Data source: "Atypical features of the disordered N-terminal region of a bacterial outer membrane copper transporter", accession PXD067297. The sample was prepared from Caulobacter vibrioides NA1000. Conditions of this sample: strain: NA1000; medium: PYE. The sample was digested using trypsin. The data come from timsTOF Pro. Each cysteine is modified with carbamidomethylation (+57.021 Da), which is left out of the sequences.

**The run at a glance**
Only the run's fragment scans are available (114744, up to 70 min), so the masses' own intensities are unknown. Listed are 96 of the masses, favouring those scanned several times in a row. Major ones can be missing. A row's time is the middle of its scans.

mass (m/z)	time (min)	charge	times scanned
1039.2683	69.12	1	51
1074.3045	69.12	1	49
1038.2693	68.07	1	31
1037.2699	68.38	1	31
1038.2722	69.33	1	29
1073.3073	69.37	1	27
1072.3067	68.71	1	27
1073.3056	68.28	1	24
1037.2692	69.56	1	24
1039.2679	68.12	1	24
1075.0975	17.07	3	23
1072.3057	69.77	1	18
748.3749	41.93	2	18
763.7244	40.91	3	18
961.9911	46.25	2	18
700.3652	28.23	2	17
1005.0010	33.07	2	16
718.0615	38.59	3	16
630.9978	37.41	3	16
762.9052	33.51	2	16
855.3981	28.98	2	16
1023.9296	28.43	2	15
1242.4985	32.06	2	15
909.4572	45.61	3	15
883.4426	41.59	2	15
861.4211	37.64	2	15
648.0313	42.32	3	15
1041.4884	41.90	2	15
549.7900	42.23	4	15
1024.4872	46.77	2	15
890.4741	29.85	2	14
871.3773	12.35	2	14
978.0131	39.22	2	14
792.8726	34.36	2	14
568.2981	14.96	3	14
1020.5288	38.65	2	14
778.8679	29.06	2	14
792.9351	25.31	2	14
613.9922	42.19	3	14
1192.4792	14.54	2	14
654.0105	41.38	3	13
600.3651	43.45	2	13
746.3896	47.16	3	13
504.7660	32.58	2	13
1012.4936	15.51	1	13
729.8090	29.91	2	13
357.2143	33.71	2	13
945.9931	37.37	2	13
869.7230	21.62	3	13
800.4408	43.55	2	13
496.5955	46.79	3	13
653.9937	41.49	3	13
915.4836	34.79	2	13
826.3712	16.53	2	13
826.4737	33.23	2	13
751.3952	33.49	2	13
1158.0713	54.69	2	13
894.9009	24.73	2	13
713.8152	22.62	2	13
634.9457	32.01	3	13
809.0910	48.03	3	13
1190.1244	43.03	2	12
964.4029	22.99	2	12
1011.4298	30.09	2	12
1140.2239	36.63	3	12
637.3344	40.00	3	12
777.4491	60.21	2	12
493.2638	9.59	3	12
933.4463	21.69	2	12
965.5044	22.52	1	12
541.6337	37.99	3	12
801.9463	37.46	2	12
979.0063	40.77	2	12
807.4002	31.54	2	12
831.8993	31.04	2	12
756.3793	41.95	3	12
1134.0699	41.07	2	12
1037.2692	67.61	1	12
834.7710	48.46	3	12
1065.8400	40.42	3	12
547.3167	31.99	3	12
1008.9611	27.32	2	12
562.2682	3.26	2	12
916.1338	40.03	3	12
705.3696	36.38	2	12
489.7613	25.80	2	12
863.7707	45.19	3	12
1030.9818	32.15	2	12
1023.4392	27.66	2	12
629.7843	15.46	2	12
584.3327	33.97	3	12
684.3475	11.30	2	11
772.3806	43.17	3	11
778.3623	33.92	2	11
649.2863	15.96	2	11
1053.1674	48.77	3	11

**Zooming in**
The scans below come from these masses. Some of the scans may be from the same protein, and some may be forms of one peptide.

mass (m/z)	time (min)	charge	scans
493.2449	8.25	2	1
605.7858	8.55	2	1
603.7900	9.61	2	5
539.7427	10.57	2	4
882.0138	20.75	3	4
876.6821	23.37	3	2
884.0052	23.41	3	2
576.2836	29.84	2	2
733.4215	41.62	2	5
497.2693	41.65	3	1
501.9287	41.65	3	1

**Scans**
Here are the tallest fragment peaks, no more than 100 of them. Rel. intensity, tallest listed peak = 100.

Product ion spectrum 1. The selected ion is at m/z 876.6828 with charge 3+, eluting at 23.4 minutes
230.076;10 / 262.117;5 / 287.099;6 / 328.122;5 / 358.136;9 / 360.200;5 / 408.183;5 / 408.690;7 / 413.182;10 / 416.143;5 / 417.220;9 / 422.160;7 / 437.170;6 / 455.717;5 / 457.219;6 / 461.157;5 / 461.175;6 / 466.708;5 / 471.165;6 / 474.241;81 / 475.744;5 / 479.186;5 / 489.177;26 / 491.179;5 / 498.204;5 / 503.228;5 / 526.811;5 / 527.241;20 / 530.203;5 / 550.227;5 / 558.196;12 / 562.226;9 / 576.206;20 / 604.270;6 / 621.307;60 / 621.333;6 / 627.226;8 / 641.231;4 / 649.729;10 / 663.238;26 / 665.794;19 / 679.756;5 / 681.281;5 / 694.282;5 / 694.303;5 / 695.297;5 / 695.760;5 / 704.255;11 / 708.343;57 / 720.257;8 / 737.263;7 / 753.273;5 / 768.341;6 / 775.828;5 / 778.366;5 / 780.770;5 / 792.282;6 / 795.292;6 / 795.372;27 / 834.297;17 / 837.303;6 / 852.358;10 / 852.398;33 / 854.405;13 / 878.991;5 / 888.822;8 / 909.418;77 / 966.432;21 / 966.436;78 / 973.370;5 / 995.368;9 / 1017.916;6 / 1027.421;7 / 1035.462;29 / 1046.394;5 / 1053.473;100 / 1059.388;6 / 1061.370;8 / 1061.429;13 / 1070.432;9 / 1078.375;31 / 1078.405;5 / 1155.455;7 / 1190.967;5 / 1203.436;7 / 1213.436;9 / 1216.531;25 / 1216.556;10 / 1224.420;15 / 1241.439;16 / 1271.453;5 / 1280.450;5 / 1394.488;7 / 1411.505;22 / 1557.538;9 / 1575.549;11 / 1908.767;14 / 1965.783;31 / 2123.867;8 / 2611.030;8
Leading candidate: GGDAGMSSGGGDEYGGGYSGGGSSFGGGQR (confidence 99%)
Identified fragments: y(12) 1053.473, y(5) 474.241, y(11) 966.436, y(10) 909.418, y(6) 621.307, y(7) 708.343, y(9) 852.398, b(13) 1078.375, y(22) 1965.783, y(12)-H2O 1035.462, y(8) 795.372, b(8) 663.238, b(6) 489.177, y(13) 1216.531, y(12)++ 527.241, b(7) 576.206, y(15)++ 665.794, b(11) 834.297, b(14) 1241.439, y(21) 1908.767, y(24)-H2O++ 1061.429, b(7)-H2O 558.196, b(18) 1575.549, b(3) 230.076, b(5) 358.136, b(18)-H2O 1557.538, y(4) 417.220, y(24)++ 1070.432, a(14) 1213.436, b(9) 720.257, b(17)-H2O 1394.488, y(26)-H2O++ 1155.455, y(5)-NH3 457.219, y(23)-H2O++ 1017.916, b(6)-H2O 471.165, GGGD internal 287.099, FGG internal 262.117, y(17)++ 775.828, y(27)-H2O++ 1190.967, b(15)-H2O 1280.450, y(3) 360.200, y(16)++ 694.303

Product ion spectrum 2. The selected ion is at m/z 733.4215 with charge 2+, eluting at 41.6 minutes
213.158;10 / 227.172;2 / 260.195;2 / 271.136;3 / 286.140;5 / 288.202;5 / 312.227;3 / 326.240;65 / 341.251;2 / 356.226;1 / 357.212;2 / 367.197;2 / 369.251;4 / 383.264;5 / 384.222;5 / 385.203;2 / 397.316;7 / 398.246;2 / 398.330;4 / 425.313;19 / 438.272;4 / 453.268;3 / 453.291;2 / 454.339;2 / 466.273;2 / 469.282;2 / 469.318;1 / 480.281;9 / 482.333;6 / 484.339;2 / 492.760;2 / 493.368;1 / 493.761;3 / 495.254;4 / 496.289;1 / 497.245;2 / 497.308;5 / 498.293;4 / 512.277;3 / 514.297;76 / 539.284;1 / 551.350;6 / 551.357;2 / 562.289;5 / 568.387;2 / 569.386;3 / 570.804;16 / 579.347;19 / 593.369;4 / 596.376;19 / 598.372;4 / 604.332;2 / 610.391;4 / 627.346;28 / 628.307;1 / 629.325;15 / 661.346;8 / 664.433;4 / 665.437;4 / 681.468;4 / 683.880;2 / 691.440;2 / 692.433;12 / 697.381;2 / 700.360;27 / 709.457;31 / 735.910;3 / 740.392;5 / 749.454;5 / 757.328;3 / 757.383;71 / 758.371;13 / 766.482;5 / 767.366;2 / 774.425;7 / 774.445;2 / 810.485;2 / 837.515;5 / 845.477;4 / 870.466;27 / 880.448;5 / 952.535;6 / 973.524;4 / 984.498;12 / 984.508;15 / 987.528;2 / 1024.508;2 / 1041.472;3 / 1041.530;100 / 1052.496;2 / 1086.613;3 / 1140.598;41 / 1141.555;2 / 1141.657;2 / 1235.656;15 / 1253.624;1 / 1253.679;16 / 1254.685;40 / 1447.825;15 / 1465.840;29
Leading candidate: VILVGNLGADPEIR (confidence 99%)
Identified fragments: y(10) 1041.530, y(4) 514.297, y(7) 757.383, b(3) 326.240, y(11) 1140.598, b(7) 709.457, precursor 1465.840, y(12)++ 627.346, y(8) 870.466, y(6) 700.360, b(4) 425.313, b(6)-NH3 579.347, b(6) 596.376, y(12) 1253.679, y(11)++ 570.804, y(12)-H2O 1235.656, y(5) 629.325, y(9) 984.508, b(7)-NH3 692.433, b(2) 213.158, a(4) 397.316, b(5) 482.333, b(10) 952.535, y(2) 288.202, b(8) 766.482, b(8)-NH3 749.454, y(11)-NH3++ 562.289, ILVG internal 383.264, LVGN internal 384.222, b(9) 837.515, a(7) 681.468, y(13)++ 683.880, y(9)++ 492.760, a(5) 454.339, b(7)-H2O 691.440, y(10)-NH3 1024.508, y(4)-H2O 496.289

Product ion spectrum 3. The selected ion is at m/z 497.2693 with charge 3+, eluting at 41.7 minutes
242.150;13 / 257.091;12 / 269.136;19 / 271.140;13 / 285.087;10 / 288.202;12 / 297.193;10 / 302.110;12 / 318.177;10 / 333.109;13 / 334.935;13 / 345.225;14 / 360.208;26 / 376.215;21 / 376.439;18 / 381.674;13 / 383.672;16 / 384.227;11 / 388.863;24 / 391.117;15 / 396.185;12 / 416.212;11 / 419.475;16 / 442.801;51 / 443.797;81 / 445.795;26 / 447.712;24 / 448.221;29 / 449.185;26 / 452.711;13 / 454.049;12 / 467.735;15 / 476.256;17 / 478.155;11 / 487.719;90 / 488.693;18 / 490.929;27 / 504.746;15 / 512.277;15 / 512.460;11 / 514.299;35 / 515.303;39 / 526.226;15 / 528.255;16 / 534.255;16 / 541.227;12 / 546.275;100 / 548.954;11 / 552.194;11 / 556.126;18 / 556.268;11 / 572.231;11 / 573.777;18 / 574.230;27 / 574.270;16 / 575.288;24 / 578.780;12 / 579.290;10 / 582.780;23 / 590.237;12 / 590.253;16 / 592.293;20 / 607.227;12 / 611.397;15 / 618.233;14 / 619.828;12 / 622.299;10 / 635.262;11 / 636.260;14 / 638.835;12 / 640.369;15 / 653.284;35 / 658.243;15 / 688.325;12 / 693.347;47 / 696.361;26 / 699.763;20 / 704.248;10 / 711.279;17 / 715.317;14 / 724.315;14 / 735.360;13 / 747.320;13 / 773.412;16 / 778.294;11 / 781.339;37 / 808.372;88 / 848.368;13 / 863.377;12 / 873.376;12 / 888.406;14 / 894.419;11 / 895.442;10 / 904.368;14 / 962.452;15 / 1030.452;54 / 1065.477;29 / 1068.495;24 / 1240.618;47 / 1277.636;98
Against scan 2, this peptide measures about 23.96 Da heavier. The peaks in common include scan 2's y(2) and y(4). Shifted by that mass, divided by the ion's charge: that scan's y(5) to 653.284, y(6) to 724.315, y(7) to 781.339, y(8) to 894.419, y(9)++ to 504.746.
Leading candidate: VILVGNLGADPEIR and an aluminium ion in place of three protons (+23.958 Da), position not fixed by the fragments (confidence 90%)
Identified fragments: y(12) 1277.636, y(7) 781.339, y(5) 653.284, y(4) 514.299, y(10) 1065.477, y(8)++ 447.712, y(11)++ 582.780, y(11)-H2O++ 573.777, y(11)-NH3++ 574.270, y(9)++ 504.746, y(6) 724.315, y(5)-NH3 636.260, y(2) 288.202, y(5)-H2O 635.262, y(8) 894.419

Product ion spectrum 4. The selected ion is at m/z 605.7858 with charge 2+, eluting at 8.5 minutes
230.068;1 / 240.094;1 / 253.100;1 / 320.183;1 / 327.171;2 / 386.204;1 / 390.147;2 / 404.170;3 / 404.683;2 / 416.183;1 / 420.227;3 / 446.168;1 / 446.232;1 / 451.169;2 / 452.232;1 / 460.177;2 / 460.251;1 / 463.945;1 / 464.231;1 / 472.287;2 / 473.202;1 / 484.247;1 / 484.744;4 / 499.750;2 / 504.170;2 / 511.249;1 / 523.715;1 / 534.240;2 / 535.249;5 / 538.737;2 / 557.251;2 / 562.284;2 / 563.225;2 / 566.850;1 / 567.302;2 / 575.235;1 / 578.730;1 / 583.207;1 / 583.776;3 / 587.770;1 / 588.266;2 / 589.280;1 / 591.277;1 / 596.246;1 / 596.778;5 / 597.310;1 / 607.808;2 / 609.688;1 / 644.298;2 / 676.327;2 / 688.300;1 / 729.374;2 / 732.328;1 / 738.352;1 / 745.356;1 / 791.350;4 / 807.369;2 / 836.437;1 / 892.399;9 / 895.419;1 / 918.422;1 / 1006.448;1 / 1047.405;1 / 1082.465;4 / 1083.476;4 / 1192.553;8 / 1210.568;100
Leading candidate: KW(kyn)TDNTGQEK (confidence 90%)
Identified fragments: precursor 1210.568, y(8) 892.399, precursor-H2O++ 596.778, b(4) 535.249, y(7) 791.350, y(9) M+1 1083.476, y(9) 1082.465, b(3) 420.227, y(5) 562.284, y(6) 676.327, b(7) 807.369, y(3)-H2O 386.204, b(6)-H2O 732.328

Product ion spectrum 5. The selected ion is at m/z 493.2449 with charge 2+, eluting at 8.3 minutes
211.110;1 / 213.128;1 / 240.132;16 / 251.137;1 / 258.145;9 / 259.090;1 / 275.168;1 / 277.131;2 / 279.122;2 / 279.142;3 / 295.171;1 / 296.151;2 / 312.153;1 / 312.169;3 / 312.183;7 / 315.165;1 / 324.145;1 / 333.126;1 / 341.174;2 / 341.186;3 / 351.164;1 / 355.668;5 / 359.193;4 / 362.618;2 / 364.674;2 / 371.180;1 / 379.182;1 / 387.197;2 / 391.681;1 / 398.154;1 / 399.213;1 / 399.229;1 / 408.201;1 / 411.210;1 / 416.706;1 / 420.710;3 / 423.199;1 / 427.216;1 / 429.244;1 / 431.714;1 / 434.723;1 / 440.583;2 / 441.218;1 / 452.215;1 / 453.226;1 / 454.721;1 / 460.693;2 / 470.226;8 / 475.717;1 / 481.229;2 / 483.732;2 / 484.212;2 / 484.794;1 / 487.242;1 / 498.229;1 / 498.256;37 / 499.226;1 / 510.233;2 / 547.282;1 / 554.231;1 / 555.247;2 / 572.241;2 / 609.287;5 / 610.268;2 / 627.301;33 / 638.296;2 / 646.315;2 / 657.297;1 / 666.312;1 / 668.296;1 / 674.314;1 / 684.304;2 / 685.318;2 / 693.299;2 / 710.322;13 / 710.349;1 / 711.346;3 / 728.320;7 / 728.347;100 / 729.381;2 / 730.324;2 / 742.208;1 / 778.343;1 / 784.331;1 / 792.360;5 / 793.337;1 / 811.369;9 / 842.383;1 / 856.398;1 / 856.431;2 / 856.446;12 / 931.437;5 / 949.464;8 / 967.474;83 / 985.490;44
Leading candidate: EKTEWHR (confidence 99%)
Identified fragments: y(5) 728.347, precursor 985.490, y(3) 498.256, y(4) 627.301, b(2)-H2O 240.132, y(6) 856.446, b(2) 258.145, b(6) 811.369, b(4)-H2O 470.226, y(2) 312.183, y(4)-H2O 609.287, y(5)-H2O++ 355.668, b(3) 359.193, b(3)-H2O 341.186, y(3)-NH3 481.229, y(4)-NH3 610.268, a(5) 646.315, y(5)++ 364.674, WH-CO internal 296.151, WH internal 324.145, b(5)-NH3 657.297, b(5) 674.314

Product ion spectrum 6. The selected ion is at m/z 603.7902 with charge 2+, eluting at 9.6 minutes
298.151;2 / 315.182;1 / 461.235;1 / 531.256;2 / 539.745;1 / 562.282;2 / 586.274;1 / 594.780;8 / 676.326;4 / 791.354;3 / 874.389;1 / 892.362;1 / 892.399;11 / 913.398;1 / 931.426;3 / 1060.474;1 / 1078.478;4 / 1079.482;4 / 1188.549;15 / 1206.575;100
Relative to scan 4, this peptide measures about 3.99 Da lighter. Shared peaks include scan 4's y(5), y(6), y(7) and y(8). Shifted by that mass: scan 4's b(4) to 531.256, y(9) to 1078.478.
Leading candidate: KWTDNTGQEK (confidence 99%)
Identified fragments: precursor 1206.575, y(8) 892.399, precursor-H2O++ 594.780, y(9) M+1 1079.482, y(9) 1078.478, y(6) 676.326, y(7) 791.354, b(8) 931.426, b(4) 531.256, b(2)-NH3 298.151, y(5) 562.282, y(9)++ 539.745, y(4) 461.235, b(9) 1060.474, b(2) 315.182, y(8)-H2O 874.389

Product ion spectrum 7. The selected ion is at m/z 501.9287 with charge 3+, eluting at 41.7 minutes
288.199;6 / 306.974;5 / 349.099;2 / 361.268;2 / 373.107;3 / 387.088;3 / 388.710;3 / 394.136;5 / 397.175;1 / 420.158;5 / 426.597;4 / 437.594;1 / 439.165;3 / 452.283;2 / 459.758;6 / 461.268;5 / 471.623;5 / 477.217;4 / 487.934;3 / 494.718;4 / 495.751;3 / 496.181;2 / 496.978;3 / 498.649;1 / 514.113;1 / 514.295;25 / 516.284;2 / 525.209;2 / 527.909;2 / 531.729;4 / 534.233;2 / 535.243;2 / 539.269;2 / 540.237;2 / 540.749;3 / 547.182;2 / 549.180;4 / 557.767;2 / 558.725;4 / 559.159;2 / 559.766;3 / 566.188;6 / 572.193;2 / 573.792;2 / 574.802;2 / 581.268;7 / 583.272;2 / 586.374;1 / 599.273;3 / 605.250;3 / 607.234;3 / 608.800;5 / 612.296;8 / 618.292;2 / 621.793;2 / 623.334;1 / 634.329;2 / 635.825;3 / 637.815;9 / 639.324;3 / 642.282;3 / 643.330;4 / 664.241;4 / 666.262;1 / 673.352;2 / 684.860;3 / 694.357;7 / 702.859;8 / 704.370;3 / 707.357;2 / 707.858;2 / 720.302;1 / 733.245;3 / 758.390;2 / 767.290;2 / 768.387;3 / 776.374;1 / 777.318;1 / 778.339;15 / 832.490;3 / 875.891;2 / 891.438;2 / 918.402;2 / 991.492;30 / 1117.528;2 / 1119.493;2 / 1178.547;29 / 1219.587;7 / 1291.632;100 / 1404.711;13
Leading candidate: no reliable match

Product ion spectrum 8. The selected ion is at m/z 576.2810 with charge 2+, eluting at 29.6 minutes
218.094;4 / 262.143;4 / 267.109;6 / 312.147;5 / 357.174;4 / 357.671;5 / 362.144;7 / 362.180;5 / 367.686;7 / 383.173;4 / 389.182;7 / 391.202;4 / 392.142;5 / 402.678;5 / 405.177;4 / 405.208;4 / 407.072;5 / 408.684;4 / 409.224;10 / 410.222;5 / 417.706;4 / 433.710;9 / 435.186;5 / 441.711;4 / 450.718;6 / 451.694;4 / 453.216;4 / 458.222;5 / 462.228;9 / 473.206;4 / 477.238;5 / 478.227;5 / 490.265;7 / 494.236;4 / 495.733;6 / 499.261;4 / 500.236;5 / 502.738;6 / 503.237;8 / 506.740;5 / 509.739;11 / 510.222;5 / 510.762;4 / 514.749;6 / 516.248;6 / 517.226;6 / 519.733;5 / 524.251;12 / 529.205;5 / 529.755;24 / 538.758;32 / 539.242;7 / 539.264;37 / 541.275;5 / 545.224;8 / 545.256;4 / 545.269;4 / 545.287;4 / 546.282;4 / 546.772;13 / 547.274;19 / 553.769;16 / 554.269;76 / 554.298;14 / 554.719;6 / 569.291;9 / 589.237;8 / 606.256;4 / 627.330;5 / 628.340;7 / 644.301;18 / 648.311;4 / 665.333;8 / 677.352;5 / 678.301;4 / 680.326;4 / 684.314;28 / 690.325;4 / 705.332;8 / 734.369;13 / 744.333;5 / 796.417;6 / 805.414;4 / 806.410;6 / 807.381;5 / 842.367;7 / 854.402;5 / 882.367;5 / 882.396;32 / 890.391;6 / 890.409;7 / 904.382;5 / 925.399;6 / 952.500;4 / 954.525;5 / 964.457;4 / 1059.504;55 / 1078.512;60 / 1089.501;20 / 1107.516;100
Leading candidate: unidentified

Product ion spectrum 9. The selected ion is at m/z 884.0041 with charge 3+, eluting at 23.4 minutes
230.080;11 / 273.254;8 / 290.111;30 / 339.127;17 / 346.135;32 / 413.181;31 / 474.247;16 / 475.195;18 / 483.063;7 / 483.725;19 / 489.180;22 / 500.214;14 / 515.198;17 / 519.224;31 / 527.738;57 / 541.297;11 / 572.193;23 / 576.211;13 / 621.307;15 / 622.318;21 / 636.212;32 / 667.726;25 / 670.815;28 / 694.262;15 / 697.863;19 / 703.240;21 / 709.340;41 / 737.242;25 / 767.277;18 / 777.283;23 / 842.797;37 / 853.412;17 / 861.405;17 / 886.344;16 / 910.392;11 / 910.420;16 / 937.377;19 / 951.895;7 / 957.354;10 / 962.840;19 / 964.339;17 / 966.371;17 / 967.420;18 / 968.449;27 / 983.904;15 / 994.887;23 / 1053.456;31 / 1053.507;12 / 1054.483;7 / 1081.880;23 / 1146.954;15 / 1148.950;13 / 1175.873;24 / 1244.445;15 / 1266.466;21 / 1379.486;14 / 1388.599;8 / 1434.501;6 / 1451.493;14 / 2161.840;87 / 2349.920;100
Leading candidate: GGDAGMSSGGGDEYGGGYSGGGSSFGGGQR + a sodium ion in place of a proton (+21.982 Da) (site open) (confidence 40%)
Identified fragments: y(26) 2349.920, y(24) 2161.840, y(12) 1053.456, b(10) 777.283, b(6) 489.180, y(20)++ 937.377, y(11)++ 483.725, y(5) 474.247, y(25)++ 1146.954, y(6) 621.307, b(7) 576.211, b(3) 230.080, y(21)-NH3++ 957.354, b(17) 1434.501

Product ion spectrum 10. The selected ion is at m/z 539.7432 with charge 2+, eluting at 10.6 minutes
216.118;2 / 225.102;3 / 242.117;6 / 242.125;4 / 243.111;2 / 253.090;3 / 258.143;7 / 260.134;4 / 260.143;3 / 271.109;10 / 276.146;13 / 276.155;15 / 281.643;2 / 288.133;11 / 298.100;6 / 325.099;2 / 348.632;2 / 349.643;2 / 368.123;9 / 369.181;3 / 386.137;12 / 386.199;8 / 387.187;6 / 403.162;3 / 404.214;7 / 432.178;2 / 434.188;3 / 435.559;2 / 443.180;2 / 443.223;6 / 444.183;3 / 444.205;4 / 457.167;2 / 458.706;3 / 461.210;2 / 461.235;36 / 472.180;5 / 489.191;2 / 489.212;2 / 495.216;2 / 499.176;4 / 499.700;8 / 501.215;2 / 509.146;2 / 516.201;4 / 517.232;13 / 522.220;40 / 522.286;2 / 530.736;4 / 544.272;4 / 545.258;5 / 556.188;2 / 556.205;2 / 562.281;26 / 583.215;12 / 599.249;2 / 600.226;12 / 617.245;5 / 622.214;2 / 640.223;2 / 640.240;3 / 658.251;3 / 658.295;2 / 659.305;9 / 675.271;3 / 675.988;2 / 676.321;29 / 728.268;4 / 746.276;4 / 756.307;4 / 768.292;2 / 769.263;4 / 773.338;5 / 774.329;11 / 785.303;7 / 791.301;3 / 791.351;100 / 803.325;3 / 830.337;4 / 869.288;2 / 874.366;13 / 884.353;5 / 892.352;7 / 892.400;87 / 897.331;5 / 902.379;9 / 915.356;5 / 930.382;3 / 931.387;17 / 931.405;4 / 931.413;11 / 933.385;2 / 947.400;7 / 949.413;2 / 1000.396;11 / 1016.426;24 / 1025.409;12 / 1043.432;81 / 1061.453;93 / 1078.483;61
Against scan 6, this peptide measures about 128.09 Da lighter. The peaks in common include that scan's y(4), y(5), y(6), y(7) and y(8). Shifted by that mass: that scan's b(4) to 403.162 (b(3) here), b(8) to 803.325 (b(7) here).
Leading candidate: WTDNTGQEK (confidence 99%)
Identified fragments: y(7) 791.351, y(8) 892.400, precursor 1078.483, y(4) 461.235, y(6) 676.321, y(5) 562.281, y(2) 276.155, b(2) 288.133, y(7)-NH3 774.329, y(6)-NH3 659.305, y(3)-H2O 386.199, y(3) 404.214, y(2)-H2O 258.143, y(3)-NH3 387.187, y(4)-H2O 443.223, y(5)-NH3 545.258, y(7)-H2O 773.338, b(8)-NH3 915.356, precursor-H2O++ 530.736, y(5)-H2O 544.272, y(4)-NH3 444.205, b(6)-NH3 658.251, b(7) 803.325, a(2) 260.143, b(6) 675.271, b(3) 403.162, y(5)++ 281.643

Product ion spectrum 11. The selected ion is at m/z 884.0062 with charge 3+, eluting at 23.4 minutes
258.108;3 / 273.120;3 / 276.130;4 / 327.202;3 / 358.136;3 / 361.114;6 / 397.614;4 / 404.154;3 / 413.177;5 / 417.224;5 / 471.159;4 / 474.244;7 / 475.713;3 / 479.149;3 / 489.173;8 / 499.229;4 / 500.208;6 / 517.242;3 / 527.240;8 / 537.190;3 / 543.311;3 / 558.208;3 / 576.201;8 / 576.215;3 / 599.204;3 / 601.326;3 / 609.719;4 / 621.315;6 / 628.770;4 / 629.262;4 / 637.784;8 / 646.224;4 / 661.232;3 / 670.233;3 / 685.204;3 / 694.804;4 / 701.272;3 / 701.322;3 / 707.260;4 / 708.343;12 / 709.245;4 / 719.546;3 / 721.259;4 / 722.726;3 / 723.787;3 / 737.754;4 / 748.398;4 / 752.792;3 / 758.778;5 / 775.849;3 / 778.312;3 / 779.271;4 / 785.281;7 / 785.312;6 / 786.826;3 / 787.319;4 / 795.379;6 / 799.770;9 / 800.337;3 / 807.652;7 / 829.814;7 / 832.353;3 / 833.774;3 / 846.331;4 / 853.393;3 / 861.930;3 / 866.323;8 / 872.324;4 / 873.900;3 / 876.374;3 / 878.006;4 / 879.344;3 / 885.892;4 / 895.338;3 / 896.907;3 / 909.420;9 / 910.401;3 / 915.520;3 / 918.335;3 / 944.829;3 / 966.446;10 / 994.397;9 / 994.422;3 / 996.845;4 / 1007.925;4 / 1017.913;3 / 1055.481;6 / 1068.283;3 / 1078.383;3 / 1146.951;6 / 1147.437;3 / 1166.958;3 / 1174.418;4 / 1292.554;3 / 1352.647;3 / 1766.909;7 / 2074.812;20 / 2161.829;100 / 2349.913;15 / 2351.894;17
Leading candidate: GGDAGMSSGGGDEYGGGYSGGGSSFGGGQR plus a sodium ion in place of a proton (+21.982 Da), site not determined (confidence 40%)
Identified fragments: y(24) 2161.829, y(23) 2074.812, y(26) 2349.913, y(7) 708.343, y(11) 966.446, y(10) 909.420, y(22)++ 994.397, y(12)++ 527.240, b(6) 489.173, y(5) 474.244, y(27)+++ 807.652, y(6) 621.315, y(8) 795.379, y(25)++ 1146.951, y(4) 417.224, precursor-H2O+++ 878.006, b(6)-H2O 471.159, y(14)-NH3++ 628.770, b(7)-H2O 558.208, y(17)++ 775.849, b(5) 358.136, y(26)-NH3++ 1166.958, b(7) 576.215

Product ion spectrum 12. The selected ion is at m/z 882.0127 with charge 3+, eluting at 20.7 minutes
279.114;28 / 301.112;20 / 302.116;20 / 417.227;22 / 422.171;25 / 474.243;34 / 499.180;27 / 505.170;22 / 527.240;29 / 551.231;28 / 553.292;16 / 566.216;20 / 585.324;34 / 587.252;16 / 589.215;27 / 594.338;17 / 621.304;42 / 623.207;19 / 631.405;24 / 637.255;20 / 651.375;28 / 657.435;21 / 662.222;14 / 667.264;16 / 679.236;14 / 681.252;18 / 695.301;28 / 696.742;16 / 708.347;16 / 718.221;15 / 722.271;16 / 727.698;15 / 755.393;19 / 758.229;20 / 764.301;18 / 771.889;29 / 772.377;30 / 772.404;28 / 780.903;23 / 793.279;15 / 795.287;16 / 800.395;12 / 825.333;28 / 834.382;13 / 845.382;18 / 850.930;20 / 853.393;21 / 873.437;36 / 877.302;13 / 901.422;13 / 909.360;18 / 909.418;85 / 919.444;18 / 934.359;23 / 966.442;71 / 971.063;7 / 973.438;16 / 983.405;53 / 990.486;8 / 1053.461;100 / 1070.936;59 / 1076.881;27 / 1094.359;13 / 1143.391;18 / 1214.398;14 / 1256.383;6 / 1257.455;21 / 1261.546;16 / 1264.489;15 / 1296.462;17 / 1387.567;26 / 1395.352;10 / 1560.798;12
Compared with scan 1, the neutral mass is about 15.99 Da heavier. Shared peaks include that scan's y(4), y(5), y(6), y(7), y(10), y(11), y(12) and y(12)++. Moved by the same mass: scan 1's b(6) to 505.170, b(8) to 679.236, b(13) to 1094.359, b(14) to 1257.455.
Leading candidate: GGDAGM(ox)SSGGGDEYGGGYSGGGSSFGGGQR (confidence 90%)
Identified fragments: y(12) 1053.461, y(10) 909.418, y(11) 966.442, y(22)++ 983.405, y(6) 621.304, y(5) 474.243, y(12)++ 527.240, y(4) 417.227, b(6) 505.170, b(14) 1257.455, b(4) 301.112, b(15)-H2O 1296.462, y(7) 708.347, b(10) 793.279, b(8) 679.236, y(9)-H2O 834.382, b(13) 1094.359

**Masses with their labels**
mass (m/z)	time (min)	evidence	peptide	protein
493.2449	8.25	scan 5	EKTEWHR	ssb
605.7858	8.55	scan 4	KW(kyn)TDNTGQEK	ssb
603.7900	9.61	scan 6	KWTDNTGQEK	ssb
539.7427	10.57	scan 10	WTDNTGQEK	ssb
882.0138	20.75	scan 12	GGDAGM(ox)SSGGGDEYGGGYSGGGSSFGGGQR	ssb
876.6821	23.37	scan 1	GGDAGMSSGGGDEYGGGYSGGGSSFGGGQR	ssb
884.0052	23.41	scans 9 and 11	GGDAGMSSGGGDEYGGGYSGGGSSFGGGQR with a sodium ion in place of a proton (+21.982 Da) (unlocalised) (only a guess)	ssb, if the peptide is right
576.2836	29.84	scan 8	unknown	-
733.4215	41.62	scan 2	VILVGNLGADPEIR	ssb
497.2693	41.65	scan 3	VILVGNLGADPEIR plus an aluminium ion in place of three protons (+23.958 Da), site not determined	ssb
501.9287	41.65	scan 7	unknown	-

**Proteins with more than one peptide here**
- Scans 1, 2, 3, 4, 5, 6, 10 and 12: 5 peptides of Single-stranded DNA-binding protein (ssb, Q9A894). These scans cover residues 8-21, 50-56, 88-97 and 118-147 of its 167 residues. Scans 9 and 11 may belong here too.